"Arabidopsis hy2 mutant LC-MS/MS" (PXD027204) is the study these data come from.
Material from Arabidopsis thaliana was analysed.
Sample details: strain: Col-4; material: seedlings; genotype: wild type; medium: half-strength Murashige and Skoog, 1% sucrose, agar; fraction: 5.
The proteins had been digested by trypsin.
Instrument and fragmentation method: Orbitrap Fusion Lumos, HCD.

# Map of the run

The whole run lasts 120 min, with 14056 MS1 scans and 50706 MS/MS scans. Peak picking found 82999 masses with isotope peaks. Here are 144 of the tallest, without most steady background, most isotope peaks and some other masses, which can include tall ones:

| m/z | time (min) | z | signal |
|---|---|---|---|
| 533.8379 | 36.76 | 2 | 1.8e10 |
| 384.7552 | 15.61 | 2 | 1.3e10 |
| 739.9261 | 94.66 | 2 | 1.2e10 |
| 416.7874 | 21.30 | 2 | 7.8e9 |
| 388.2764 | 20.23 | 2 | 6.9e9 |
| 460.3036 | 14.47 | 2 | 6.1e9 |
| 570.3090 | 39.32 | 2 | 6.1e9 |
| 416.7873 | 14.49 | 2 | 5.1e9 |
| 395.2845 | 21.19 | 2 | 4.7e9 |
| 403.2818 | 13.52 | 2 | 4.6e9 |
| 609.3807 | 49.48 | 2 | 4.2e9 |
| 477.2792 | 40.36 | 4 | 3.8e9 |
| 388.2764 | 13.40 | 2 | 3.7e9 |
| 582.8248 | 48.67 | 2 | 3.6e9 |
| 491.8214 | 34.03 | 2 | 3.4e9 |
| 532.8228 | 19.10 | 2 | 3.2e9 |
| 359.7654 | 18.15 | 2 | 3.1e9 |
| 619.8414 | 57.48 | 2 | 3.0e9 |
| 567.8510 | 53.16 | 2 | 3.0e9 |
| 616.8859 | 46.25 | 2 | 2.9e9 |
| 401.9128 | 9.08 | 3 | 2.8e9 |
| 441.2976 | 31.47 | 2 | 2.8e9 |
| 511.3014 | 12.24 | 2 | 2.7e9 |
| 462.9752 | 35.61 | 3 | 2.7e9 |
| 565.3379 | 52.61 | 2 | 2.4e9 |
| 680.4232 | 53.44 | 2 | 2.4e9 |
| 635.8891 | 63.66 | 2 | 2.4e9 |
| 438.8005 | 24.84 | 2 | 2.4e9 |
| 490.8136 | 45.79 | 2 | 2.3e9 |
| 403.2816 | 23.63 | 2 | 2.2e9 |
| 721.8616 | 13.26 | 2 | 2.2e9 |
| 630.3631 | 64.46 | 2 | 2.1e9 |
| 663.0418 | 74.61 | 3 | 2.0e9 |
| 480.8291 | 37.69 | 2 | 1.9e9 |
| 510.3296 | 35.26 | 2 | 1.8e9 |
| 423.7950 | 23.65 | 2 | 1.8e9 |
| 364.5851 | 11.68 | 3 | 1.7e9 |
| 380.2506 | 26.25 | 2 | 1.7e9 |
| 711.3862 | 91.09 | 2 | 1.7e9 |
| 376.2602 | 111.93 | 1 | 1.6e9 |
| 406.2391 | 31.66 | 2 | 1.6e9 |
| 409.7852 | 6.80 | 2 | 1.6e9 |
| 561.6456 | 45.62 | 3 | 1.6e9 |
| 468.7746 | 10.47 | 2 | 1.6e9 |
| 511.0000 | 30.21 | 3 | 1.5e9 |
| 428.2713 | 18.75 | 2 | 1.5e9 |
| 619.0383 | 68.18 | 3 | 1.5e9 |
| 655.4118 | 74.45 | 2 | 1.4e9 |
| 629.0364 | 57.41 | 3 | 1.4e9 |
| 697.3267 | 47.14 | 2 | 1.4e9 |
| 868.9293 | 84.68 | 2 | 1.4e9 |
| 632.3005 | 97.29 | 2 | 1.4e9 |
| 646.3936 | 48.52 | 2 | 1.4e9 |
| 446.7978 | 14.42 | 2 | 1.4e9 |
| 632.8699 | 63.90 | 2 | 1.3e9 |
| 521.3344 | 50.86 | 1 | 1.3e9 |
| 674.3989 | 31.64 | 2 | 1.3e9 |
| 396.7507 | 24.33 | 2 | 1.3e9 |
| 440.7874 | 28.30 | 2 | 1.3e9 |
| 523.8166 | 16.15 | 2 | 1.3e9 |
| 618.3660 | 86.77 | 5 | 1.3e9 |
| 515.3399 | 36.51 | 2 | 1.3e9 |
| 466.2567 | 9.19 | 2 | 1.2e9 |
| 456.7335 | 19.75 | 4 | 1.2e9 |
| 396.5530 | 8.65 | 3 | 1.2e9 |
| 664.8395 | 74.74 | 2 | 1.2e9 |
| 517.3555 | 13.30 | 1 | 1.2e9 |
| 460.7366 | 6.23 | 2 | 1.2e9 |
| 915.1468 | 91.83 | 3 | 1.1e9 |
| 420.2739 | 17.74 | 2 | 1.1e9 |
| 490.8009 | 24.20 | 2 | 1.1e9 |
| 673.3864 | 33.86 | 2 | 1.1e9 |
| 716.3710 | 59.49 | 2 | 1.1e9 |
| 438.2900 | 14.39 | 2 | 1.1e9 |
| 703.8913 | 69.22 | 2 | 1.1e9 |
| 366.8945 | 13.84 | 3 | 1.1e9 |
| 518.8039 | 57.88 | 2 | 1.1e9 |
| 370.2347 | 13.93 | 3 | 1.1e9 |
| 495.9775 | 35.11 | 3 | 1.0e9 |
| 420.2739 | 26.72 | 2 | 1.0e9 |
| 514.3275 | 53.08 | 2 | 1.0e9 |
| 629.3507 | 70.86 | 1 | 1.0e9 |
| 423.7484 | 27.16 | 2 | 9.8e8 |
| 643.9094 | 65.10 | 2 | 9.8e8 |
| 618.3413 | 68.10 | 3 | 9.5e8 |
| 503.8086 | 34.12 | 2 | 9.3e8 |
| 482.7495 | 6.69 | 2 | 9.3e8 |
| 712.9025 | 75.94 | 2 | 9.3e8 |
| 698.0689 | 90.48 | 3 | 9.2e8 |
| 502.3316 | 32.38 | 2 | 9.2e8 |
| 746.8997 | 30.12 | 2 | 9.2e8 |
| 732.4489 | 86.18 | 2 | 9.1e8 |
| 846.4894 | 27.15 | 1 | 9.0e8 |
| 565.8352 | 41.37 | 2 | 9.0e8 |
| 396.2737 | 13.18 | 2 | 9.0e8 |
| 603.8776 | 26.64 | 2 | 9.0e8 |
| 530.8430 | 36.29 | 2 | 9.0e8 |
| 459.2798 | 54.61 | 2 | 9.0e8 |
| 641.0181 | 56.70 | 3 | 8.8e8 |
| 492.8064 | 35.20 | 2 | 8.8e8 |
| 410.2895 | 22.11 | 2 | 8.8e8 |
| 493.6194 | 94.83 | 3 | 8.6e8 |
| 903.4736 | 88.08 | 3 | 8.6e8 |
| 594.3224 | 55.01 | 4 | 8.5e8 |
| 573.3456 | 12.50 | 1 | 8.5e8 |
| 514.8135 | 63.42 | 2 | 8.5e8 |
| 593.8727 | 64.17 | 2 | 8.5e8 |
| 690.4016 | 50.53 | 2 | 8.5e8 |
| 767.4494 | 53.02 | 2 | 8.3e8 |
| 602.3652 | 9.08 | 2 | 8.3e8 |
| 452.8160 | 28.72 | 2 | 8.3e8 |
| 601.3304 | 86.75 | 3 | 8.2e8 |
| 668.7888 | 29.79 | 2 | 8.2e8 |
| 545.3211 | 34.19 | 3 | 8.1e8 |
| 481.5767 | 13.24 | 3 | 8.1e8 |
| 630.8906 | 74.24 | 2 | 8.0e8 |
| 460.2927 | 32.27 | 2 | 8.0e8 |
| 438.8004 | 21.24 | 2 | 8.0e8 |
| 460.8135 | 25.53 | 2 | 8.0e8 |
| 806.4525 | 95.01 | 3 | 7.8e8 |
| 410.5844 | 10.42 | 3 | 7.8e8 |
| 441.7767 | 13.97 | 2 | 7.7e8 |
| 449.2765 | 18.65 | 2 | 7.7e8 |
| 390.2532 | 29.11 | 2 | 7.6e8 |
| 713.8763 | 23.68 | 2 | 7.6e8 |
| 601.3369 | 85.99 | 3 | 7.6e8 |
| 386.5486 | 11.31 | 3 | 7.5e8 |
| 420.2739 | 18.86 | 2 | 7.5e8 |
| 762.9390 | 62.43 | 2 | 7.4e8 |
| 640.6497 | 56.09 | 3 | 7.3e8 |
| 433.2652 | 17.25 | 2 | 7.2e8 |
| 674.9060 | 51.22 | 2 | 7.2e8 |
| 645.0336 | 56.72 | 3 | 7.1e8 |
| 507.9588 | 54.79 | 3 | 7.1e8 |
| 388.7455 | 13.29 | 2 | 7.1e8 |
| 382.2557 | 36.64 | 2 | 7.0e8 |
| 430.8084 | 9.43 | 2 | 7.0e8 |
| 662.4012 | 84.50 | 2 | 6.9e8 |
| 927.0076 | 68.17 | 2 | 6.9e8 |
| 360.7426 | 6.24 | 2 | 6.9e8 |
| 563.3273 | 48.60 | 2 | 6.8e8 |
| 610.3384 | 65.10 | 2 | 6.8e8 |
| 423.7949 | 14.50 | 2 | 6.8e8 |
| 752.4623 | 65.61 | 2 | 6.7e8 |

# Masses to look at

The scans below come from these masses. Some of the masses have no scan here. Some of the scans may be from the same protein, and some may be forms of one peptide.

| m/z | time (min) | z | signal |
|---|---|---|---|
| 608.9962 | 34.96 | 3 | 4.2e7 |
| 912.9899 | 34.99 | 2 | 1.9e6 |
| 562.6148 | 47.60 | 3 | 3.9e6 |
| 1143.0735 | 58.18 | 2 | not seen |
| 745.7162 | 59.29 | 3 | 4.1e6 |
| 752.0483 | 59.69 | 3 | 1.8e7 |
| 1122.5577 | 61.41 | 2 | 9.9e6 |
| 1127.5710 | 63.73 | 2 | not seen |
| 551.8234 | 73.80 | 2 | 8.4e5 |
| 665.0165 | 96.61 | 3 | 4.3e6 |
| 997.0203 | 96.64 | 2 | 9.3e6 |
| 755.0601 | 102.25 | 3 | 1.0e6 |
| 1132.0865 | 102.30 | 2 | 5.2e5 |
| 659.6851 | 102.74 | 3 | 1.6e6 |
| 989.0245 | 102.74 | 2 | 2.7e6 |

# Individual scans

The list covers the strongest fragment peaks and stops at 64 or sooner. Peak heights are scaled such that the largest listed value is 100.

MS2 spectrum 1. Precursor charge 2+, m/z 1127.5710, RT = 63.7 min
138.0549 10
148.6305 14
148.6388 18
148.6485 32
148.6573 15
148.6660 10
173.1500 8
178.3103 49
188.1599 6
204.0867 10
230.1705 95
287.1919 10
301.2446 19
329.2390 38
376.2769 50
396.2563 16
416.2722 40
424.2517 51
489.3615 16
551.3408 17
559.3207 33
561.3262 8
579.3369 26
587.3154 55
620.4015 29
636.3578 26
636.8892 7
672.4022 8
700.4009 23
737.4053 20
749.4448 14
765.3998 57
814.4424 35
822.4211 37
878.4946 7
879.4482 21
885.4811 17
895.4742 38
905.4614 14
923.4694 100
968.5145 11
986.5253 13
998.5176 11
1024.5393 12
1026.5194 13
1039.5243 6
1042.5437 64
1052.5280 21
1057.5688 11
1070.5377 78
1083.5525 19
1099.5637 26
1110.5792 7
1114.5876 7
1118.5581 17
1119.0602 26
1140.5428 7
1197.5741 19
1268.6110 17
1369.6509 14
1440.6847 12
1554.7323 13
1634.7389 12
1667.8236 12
Possible peptides: no peptide assigned

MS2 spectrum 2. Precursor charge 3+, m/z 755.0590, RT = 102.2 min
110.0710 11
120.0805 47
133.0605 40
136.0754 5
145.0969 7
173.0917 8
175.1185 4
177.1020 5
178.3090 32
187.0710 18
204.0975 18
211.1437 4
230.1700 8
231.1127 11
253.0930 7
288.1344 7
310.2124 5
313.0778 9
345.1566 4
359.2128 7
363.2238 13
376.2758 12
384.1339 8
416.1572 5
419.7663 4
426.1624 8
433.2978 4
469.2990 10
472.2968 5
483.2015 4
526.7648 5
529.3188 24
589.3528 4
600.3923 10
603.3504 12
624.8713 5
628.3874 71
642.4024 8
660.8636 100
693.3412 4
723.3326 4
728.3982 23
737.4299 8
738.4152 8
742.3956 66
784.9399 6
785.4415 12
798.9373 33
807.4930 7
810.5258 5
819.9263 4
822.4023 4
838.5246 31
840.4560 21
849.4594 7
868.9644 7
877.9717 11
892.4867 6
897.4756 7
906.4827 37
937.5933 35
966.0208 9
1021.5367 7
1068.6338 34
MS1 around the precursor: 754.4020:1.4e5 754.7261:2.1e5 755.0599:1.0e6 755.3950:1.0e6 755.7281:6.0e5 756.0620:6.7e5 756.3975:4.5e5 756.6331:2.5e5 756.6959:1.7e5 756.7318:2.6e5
Possible peptides:
* [TMT6plex]-ELGVPIVMHDYLTGGFTAN (99%)
From: Ribulose bisphosphate carboxylase large chain (rbcL, O03042)
Peak labels: imm(H) at 110.07 | imm(F) at 120.08 | y1 at 133.06 | imm(Y) at 136.08 | int TA-CO at 145.10 | int TA at 173.09 | y2-NH3 at 187.07 | y2 at 204.10 | int PI at 211.14 | cleaved tag at 230.17 | int HD at 253.09 | int VPI at 310.21 | b1 at 359.21 | int MHD at 384.13 | int HDY at 416.16 | b2 at 472.30 | int VMHD at 483.20 | b3 at 529.32 | a4 at 600.39 | b9++ at 603.35 | b4 at 628.39 | b10++ at 660.86 | int PIVMHD at 693.34 | b11++ at 742.40 | b12++ at 798.94 | a6 at 810.53 | b6 at 838.52 | b13-H2O++ at 840.46 | b13++ at 849.46 | b14-H2O++ at 868.96 | b14++ at 877.97 | b15-H2O++ at 897.48 | b15++ at 906.48 | b7 at 937.59 | b17-H2O++ at 1021.54 | b8 at 1068.63

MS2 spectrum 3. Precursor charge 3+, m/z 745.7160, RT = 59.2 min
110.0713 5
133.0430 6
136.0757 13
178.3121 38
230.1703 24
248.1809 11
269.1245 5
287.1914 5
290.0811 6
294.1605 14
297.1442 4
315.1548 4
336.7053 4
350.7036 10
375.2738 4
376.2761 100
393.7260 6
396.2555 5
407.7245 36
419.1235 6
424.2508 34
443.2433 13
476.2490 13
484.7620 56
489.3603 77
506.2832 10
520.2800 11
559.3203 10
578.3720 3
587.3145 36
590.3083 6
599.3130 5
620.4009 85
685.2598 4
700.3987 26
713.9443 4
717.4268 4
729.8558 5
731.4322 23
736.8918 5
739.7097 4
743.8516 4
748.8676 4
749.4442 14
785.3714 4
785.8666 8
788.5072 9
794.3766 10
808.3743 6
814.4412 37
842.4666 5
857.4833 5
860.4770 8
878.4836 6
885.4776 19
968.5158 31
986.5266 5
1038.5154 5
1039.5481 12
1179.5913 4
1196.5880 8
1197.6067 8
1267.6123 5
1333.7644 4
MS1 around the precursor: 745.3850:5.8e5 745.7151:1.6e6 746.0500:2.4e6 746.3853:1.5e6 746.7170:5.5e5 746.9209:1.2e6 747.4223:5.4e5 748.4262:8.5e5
Possible peptides:
* [TMT6plex]-GHYLNAT[Dehydrated]AGTC[Carbamidomethyl]EEMIK[TMT6plex] (45%)
* [TMT6plex]-GHYLNAT[Dehydrated]AGTC[Carbamidomethyl]EEMLK[TMT6plex] (45%)
The sequence fits with Ile and with Leu.
From: Ribulose bisphosphate carboxylase large chain (rbcL, O03042) (or a close relative)
Peak labels for the leading candidate: imm(H) at 110.07 | imm(C(cam)) at 133.04 | imm(Y) at 136.08 | cleaved tag at 230.17 | int NAT[Dehydrated] at 269.12 | b1 at 287.19 | int C[Carbamidomethyl]E at 290.08 | b3++ at 294.16 | b4++ at 350.70 | y1 at 376.28 | a2 at 396.26 | b5++ at 407.72 | int C[Carbamidomethyl]EE at 419.12 | b2 at 424.25 | b6++ at 443.24 | b7-NH3++ at 476.25 | b7++ at 484.76 | y2 at 489.36 | b8++ at 520.28 | a3 at 559.32 | b3 at 587.31 | b10-H2O++ at 590.31 | b10++ at 599.31 | y3 at 620.40 | b4 at 700.40 | y4-H2O at 731.43 | p-H2O+++ at 739.71 | b12++ at 743.85 | y4 at 749.44 | b13++ at 808.37 | b5 at 814.44 | a6 at 857.48 | y5-H2O at 860.48 | y5 at 878.48 | b6 at 885.48 | b7 at 968.52 | y6 at 1038.52 | b8 at 1039.55 | y8 at 1196.59 | y9 at 1267.61

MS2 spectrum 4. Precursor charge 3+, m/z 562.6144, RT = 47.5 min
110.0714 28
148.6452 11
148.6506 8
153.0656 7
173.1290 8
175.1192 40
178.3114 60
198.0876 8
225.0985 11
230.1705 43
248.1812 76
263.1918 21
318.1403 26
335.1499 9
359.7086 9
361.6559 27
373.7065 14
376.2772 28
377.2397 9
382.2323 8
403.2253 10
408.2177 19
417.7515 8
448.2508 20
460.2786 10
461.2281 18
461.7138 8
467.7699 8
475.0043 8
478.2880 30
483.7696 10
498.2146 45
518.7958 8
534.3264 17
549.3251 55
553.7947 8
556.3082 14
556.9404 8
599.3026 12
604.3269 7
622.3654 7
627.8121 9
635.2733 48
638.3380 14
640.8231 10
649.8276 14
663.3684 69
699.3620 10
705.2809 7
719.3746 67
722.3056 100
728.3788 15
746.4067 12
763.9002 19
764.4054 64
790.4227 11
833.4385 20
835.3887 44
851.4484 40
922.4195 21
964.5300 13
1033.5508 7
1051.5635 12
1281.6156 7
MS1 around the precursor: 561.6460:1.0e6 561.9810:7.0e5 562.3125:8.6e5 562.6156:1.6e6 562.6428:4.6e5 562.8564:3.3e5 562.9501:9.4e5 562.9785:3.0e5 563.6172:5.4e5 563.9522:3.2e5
Possible peptides:
* [TMT6plex]-FTANTSLSHYC[Carbamidomethyl]R (99%)
From: Ribulose bisphosphate carboxylase large chain (rbcL, O03042)
Peak labels: imm(H) at 110.07 | y1 at 175.12 | int SH at 225.10 | cleaved tag at 230.17 | y4++ at 318.14 | y2 at 335.15 | y5++ at 361.66 | b1 at 377.24 | b2-H2O at 460.28 | y7++ at 461.71 | b2 at 478.29 | y3 at 498.21 | b3 at 549.33 | p-NH3+++ at 556.94 | y4 at 635.27 | b4 at 663.37 | y5-NH3 at 705.28 | y5 at 722.31 | b5-H2O at 746.41 | b6-H2O at 833.44 | y6 at 835.39 | b6 at 851.45 | y7 at 922.42 | b7 at 964.53 | b8-H2O at 1033.55 | b8 at 1051.56

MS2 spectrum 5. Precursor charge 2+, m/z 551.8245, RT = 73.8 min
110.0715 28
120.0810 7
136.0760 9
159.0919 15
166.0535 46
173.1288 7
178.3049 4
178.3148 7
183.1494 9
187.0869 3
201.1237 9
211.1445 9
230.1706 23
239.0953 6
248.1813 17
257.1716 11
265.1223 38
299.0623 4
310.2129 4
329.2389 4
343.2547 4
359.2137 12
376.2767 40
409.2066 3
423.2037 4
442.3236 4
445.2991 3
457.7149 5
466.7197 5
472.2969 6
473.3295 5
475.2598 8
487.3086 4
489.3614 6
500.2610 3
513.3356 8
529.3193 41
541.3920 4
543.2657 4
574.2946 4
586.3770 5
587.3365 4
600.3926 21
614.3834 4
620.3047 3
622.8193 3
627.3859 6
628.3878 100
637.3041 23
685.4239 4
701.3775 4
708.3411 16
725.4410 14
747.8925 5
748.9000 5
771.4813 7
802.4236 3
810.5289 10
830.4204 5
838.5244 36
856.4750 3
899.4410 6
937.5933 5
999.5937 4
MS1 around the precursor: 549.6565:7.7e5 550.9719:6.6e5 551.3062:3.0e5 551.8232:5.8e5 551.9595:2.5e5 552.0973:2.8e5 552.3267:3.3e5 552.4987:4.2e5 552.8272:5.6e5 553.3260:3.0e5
Against scan 2, the neutral mass is about 1160.52 Da lighter. Recurring here: scan 2's b1, b2, b3, b4, b6 and b7.
Possible peptides:
* [TMT6plex]-ELGVPIVM[Oxidation] (99%)
From: Ribulose bisphosphate carboxylase large chain (rbcL, O03042) (or a close relative)
Peak labels: y1 at 166.05 | int PI-CO at 183.15 | y2-CH4SO at 201.12 | int PI at 211.14 | cleaved tag at 230.17 | y2 at 265.12 | int VPI at 310.21 | b1 at 359.21 | b2 at 472.30 | y4 at 475.26 | b3 at 529.32 | a4 at 600.39 | b4 at 628.39 | b5 at 725.44 | a6 at 810.53 | b6 at 838.52 | b7 at 937.59

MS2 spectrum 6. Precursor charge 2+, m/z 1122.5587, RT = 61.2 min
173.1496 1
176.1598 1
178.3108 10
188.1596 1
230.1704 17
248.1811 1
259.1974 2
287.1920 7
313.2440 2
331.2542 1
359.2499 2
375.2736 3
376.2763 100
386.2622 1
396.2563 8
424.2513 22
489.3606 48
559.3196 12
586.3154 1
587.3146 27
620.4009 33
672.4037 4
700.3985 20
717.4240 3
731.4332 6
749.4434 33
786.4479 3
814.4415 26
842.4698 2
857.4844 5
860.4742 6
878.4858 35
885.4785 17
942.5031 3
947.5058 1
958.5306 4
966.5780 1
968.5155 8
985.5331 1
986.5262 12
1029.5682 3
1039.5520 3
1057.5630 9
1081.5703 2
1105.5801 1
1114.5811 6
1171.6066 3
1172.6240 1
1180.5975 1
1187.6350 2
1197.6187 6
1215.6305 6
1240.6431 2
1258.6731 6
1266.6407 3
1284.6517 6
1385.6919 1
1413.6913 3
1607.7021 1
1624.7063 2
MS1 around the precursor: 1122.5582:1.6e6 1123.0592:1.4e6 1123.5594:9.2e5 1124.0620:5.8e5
Possible peptides:
* [TMT6plex]-GHYLNATAGTC[Trioxidation]EEMIK[TMT6plex] (45%)
* [TMT6plex]-GHYLNATAGTC[Trioxidation]EEMLK[TMT6plex] (45%)
The sequence fits with Ile and with Leu.
From: Ribulose bisphosphate carboxylase large chain (rbcL, O03042) (or a close relative)
Peak labels for the leading candidate: cleaved tag at 230.17 | a1 at 259.20 | b1 at 287.19 | y1-NH3 at 359.25 | y1 at 376.28 | a2 at 396.26 | b2 at 424.25 | y2 at 489.36 | a3 at 559.32 | b3 at 587.31 | y3 at 620.40 | a4 at 672.40 | b4 at 700.40 | y4-H2O at 731.43 | y4 at 749.44 | a5 at 786.45 | b5 at 814.44 | a6 at 857.48 | y5-H2O at 860.47 | y5 at 878.49 | b6 at 885.48 | a7 at 958.53 | b7-H2O at 968.52 | b7 at 986.53 | a8 at 1029.57 | b8-H2O at 1039.55 | b8 at 1057.56 | b9 at 1114.58 | a10 at 1187.64 | b10-H2O at 1197.62 | b10 at 1215.63 | b13 at 1624.71

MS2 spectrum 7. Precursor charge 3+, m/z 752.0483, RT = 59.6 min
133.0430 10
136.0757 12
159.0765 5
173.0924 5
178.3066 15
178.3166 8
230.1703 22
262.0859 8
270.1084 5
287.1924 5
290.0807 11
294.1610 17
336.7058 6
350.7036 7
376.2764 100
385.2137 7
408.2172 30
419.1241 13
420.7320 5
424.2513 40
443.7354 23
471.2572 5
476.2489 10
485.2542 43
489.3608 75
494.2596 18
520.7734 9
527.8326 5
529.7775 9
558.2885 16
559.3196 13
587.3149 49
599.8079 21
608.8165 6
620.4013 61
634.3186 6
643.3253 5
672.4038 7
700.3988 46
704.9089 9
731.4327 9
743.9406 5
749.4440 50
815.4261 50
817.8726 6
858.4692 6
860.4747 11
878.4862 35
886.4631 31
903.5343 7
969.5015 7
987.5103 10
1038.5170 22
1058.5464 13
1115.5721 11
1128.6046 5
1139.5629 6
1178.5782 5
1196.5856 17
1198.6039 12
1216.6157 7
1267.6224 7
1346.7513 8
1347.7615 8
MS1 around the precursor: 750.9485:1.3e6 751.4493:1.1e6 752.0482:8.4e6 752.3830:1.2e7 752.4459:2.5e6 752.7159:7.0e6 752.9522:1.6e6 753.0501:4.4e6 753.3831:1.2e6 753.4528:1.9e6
Possible peptides:
* [TMT6plex]-GHYLN[Deamidated]ATAGTC[Carbamidomethyl]EEMIK[TMT6plex] (50%)
* [TMT6plex]-GHYLN[Deamidated]ATAGTC[Carbamidomethyl]EEMLK[TMT6plex] (50%)
The sequence fits with Ile and with Leu.
From: Ribulose bisphosphate carboxylase large chain (rbcL, O03042) (or a close relative)
Peak labels for the leading candidate: imm(C(cam)) at 133.04 | imm(Y) at 136.08 | int GT at 159.08 | int AT at 173.09 | cleaved tag at 230.17 | int TC[Carbamidomethyl] at 262.09 | b1 at 287.19 | int C[Carbamidomethyl]E at 290.08 | b3++ at 294.16 | b4++ at 350.70 | y1 at 376.28 | b5++ at 408.22 | int C[Carbamidomethyl]EE at 419.12 | b2 at 424.25 | b6++ at 443.74 | b7-H2O++ at 485.25 | y2 at 489.36 | b7++ at 494.26 | b8-H2O++ at 520.77 | b8++ at 529.78 | b9++ at 558.29 | a3 at 559.32 | b3 at 587.31 | b10-H2O++ at 599.81 | b10++ at 608.82 | y3 at 620.40 | y9++ at 634.32 | a4 at 672.40 | b4 at 700.40 | y4-H2O at 731.43 | y4 at 749.44 | b5 at 815.43 | b13++ at 817.87 | a6 at 858.47 | y5-H2O at 860.47 | y5 at 878.49 | b6 at 886.46 | b7-H2O at 969.50 | b7 at 987.51 | y6 at 1038.52 | b8 at 1058.55 | b9 at 1115.57 | y7 at 1139.56 | y8-H2O at 1178.58 | y8 at 1196.59 | b10-H2O at 1198.60 | b10 at 1216.62 | y9 at 1267.62

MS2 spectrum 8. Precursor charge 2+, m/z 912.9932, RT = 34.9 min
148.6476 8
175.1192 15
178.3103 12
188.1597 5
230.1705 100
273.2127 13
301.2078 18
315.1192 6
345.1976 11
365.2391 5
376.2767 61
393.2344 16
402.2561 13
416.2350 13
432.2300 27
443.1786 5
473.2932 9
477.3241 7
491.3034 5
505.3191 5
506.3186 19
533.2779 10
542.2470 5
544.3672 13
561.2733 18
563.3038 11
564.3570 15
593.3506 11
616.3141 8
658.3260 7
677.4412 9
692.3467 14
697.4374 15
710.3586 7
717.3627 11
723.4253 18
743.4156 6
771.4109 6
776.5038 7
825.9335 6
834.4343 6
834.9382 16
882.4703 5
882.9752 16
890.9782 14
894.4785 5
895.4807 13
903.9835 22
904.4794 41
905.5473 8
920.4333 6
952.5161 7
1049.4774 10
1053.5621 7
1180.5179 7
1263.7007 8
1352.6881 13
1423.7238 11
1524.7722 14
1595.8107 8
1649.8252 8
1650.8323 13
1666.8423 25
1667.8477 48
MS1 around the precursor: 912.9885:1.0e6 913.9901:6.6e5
Possible peptides:
* [TMT6plex]-ATAGTC[Carbamidomethyl]EEMIK[TMT6plex]R (50%)
* [TMT6plex]-ATAGTC[Carbamidomethyl]EEMLK[TMT6plex]R (50%)
The sequence fits with Ile and with Leu.
From: Ribulose bisphosphate carboxylase large chain (rbcL, O03042) (or a close relative)
Peak labels for the leading candidate: y1 at 175.12 | cleaved tag at 230.17 | a1 at 273.21 | b1 at 301.21 | b2 at 402.26 | b3 at 473.29 | y4 at 776.50 | b11++ at 825.93 | p-H2O++ at 903.98 | p-NH3++ at 904.48 | y5 at 905.55 | b7 at 920.43 | b8 at 1049.48 | b9 at 1180.52 | y9 at 1352.69 | y10 at 1423.72 | y11 at 1524.77

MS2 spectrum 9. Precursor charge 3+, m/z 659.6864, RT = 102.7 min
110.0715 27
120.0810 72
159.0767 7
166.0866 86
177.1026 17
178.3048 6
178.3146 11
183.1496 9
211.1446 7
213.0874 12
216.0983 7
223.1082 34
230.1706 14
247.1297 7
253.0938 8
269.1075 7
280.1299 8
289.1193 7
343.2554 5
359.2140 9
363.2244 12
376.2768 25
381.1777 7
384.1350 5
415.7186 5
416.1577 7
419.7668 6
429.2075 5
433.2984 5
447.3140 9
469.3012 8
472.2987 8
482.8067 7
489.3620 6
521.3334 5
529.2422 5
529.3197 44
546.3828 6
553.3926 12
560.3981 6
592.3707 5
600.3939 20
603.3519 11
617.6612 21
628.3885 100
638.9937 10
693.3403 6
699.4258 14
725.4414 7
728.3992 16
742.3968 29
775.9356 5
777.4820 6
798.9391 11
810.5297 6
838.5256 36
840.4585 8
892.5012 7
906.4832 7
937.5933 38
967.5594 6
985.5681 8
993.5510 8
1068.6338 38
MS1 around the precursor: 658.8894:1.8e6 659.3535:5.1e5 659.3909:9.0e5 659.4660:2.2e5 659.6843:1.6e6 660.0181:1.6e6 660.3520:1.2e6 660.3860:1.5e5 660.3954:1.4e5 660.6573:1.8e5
Relative to scan 2, this peptide measures about 286.12 Da lighter. The peaks in common include scan 2's b4, b6, b7, b8, b9++, b11++, b12++ and b15++.
Possible peptides:
* [TMT6plex]-ELGVPIVMHDYLTGGF (99%)
From: Ribulose bisphosphate carboxylase large chain (rbcL, O03042)
Peak labels: imm(H) at 110.07 | imm(F) at 120.08 | int TG at 159.08 | y1 at 166.09 | int PI-CO at 183.15 | int PI at 211.14 | int TGG at 216.10 | y2 at 223.11 | cleaved tag at 230.17 | int HD at 253.09 | int MH at 269.11 | y3 at 280.13 | b1 at 359.21 | y4 at 381.18 | int MHD at 384.14 | int HDY at 416.16 | b2 at 472.30 | int HDYL at 529.24 | b3 at 529.32 | a4 at 600.39 | b9++ at 603.35 | b4 at 628.39 | int PIVMHD at 693.34 | b5 at 725.44 | b11++ at 742.40 | b12++ at 798.94 | a6 at 810.53 | b6 at 838.53 | b13-H2O++ at 840.46 | b15++ at 906.48 | b7 at 937.59 | b8 at 1068.63

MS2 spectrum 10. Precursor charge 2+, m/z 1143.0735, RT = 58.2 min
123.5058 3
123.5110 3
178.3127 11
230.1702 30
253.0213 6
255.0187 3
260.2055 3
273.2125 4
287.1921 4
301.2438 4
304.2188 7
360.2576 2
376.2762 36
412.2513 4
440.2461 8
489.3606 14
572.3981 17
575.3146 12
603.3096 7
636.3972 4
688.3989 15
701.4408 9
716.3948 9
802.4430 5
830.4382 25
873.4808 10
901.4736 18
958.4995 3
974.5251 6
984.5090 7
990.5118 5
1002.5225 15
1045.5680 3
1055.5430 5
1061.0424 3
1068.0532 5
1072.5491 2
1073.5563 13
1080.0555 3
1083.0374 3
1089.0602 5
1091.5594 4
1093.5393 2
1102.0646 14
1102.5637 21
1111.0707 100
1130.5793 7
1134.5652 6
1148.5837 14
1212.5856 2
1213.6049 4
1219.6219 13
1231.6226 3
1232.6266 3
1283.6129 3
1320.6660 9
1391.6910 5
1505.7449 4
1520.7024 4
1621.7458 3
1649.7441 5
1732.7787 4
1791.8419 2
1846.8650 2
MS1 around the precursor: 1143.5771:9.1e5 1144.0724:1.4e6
Possible peptides:
* [TMT6plex]-GH[Oxidation]YLNATAGTC[Carbamidomethyl]EEM[Oxidation]IK[TMT6plex] (45%)
* [TMT6plex]-GH[Oxidation]YLNATAGTC[Carbamidomethyl]EEM[Oxidation]LK[TMT6plex] (45%)
The sequence fits with Ile and with Leu.
From: Ribulose bisphosphate carboxylase large chain (rbcL, O03042) (or a close relative)
Peak labels for the leading candidate: cleaved tag at 230.17 | b1 at 287.19 | y1 at 376.28 | a2 at 412.25 | b2 at 440.25 | y2 at 489.36 | y3-CH4SO at 572.40 | a3 at 575.31 | b3 at 603.31 | y3 at 636.40 | a4 at 688.40 | y4-CH4SO at 701.44 | b4 at 716.39 | a5 at 802.44 | b5 at 830.44 | a6 at 873.48 | b6 at 901.47 | a7 at 974.53 | b7-H2O at 984.51 | y6-CH4SO at 990.51 | b7 at 1002.52 | a8 at 1045.57 | b8-H2O at 1055.54 | b8 at 1073.56 | y7-CH4SO at 1091.56 | p-CH4SO++ at 1111.07 | b9 at 1130.58 | p-NH3++ at 1134.57 | y8-CH4SO at 1148.58 | y8 at 1212.59 | y9-CH4SO at 1219.62 | b10 at 1231.62 | b10 iso1 at 1232.63 | y9 at 1283.61 | y10-CH4SO at 1320.67 | y12-CH4SO at 1505.74 | b12 at 1520.70 | a13 at 1621.75 | b13 at 1649.74 | b14-CH4SO at 1732.78

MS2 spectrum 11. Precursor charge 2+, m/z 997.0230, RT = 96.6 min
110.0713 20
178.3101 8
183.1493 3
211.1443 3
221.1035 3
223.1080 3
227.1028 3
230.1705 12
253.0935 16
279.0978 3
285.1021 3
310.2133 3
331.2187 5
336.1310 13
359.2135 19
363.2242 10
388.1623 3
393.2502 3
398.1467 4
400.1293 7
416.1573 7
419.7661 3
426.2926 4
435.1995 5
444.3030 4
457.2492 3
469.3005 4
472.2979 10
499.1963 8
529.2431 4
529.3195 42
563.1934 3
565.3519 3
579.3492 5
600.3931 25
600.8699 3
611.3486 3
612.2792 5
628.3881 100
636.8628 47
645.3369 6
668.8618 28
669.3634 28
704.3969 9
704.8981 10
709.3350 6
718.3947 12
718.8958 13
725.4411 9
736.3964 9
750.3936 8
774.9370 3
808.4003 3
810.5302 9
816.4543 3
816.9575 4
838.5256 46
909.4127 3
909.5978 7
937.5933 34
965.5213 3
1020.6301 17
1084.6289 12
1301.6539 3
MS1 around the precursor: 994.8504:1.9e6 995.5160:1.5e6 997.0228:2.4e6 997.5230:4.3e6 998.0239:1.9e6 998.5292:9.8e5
Compared with scan 9, this peptide measures about 15.99 Da heavier. Recurring here: scan 9's b1, b2, b3, b4, b5, b6, b7 and y2. Moved by the same mass, divided by the ion's charge: that scan's b8 to 1084.63, b9++ to 611.35, b11++ to 750.39.
Possible peptides:
* [TMT6plex]-ELGVPIVM[Oxidation]HDYLTGGF (99%)
From: Ribulose bisphosphate carboxylase large chain (rbcL, O03042)
Peak labels: imm(H) at 110.07 | int PI-CO at 183.15 | int PI at 211.14 | y2 at 223.11 | cleaved tag at 230.17 | int HD at 253.09 | int DY at 279.10 | int M[Oxidation]H at 285.10 | int VPI at 310.21 | a1 at 331.22 | b1 at 359.21 | int M[Oxidation]HD at 400.13 | int HDY at 416.16 | a2 at 444.30 | int PIVM[Oxidation] at 457.25 | b2 at 472.30 | int VM[Oxidation]HD at 499.20 | int HDYL at 529.24 | b3 at 529.32 | int M[Oxidation]HDY at 563.19 | a4 at 600.39 | b9++ at 611.35 | b4 at 628.39 | b10++ at 668.86 | b10++ iso1 at 669.36 | int PIVM[Oxidation]HD at 709.34 | b5 at 725.44 | b11++ at 750.39 | a6 at 810.53 | b6 at 838.53 | y8 at 909.41 | a7 at 909.60 | b7 at 937.59 | b8-CH4SO at 1020.63 | b8 at 1084.63 | y12-CH4SO at 1301.65

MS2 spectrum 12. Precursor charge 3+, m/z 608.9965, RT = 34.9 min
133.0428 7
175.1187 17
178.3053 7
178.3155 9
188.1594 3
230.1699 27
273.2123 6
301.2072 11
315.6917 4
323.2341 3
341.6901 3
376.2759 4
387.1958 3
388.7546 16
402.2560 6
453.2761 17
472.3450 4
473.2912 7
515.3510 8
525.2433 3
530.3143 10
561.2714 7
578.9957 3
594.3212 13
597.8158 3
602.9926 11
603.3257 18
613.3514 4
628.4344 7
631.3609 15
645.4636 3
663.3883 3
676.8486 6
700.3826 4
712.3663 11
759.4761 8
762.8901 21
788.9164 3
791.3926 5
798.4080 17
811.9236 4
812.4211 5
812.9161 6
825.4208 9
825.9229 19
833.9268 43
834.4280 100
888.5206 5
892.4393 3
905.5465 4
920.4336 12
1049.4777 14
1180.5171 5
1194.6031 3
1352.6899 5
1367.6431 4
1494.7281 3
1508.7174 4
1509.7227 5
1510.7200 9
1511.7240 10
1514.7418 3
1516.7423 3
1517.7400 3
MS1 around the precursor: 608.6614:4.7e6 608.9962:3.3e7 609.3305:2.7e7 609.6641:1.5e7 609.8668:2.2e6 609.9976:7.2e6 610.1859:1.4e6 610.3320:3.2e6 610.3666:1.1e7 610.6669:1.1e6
Possible peptides:
* [TMT6plex]-ATAGTC[Carbamidomethyl]EEMIK[TMT6plex]R (50%)
* [TMT6plex]-ATAGTC[Carbamidomethyl]EEMLK[TMT6plex]R (50%)
The sequence fits with Ile and with Leu.
From: Ribulose bisphosphate carboxylase large chain (rbcL, O03042) (or a close relative)
Peak labels for the leading candidate: imm(C(cam)) at 133.04 | y1 at 175.12 | cleaved tag at 230.17 | a1 at 273.21 | b1 at 301.21 | y3++ at 323.23 | y4++ at 388.75 | b2 at 402.26 | y5++ at 453.28 | b3 at 473.29 | y2-NH3 at 515.35 | b4 at 530.31 | y7++ at 597.82 | p-H2O+++ at 602.99 | p-NH3+++ at 603.33 | b5-H2O at 613.35 | y3-NH3 at 628.43 | b5 at 631.36 | y3 at 645.46 | y9++ at 676.85 | y10++ at 712.37 | y4-NH3 at 759.48 | y11++ at 762.89 | b6 at 791.39 | y5-NH3 at 888.52 | a7 at 892.44 | y5 at 905.55 | b7 at 920.43 | b8 at 1049.48 | b9 at 1180.52 | y9 at 1352.69

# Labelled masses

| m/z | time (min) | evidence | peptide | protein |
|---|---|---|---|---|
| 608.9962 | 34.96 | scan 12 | [TMT6plex]-ATAGTC[Carbamidomethyl]EEMIK[TMT6plex]R (I or L uncertain) | rbcL (or a close relative) |
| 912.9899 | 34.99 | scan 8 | [TMT6plex]-ATAGTC[Carbamidomethyl]EEMIK[TMT6plex]R (I or L uncertain) | rbcL (or a close relative) |
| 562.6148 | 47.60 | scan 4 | [TMT6plex]-FTANTSLSHYC[Carbamidomethyl]R | rbcL |
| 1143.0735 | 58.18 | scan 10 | [TMT6plex]-GH[Oxidation]YLNATAGTC[Carbamidomethyl]EEM[Oxidation]IK[TMT6plex] (I or L uncertain) | rbcL (or a close relative) |
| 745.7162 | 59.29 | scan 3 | [TMT6plex]-GHYLNAT[Dehydrated]AGTC[Carbamidomethyl]EEMIK[TMT6plex] (I or L uncertain) | rbcL (or a close relative) |
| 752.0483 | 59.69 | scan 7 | [TMT6plex]-GHYLN[Deamidated]ATAGTC[Carbamidomethyl]EEMIK[TMT6plex] (I or L uncertain) | rbcL (or a close relative) |
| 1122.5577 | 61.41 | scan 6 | [TMT6plex]-GHYLNATAGTC[Trioxidation]EEMIK[TMT6plex] (I or L uncertain) | rbcL (or a close relative) |
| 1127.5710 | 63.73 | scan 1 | no label | - |
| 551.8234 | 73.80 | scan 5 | [TMT6plex]-ELGVPIVM[Oxidation] | rbcL (or a close relative) |
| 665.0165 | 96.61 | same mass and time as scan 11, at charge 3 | [TMT6plex]-ELGVPIVM[Oxidation]HDYLTGGF | rbcL |
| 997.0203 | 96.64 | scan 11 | [TMT6plex]-ELGVPIVM[Oxidation]HDYLTGGF | rbcL |
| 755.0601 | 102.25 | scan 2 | [TMT6plex]-ELGVPIVMHDYLTGGFTAN | rbcL |
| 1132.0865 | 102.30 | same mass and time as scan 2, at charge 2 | [TMT6plex]-ELGVPIVMHDYLTGGFTAN | rbcL |
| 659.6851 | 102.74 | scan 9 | [TMT6plex]-ELGVPIVMHDYLTGGF | rbcL |
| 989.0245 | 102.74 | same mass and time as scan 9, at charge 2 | [TMT6plex]-ELGVPIVMHDYLTGGF | rbcL |

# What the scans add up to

- Scans 2, 3, 4, 5, 6, 7, 8, 9, 10, 11 and 12: 6 peptides of Ribulose bisphosphate carboxylase large chain (rbcL, O03042). These scans cover residues 237-253 and 259-285 of its 479 residues. 3 of the peptides could also come from a close relative.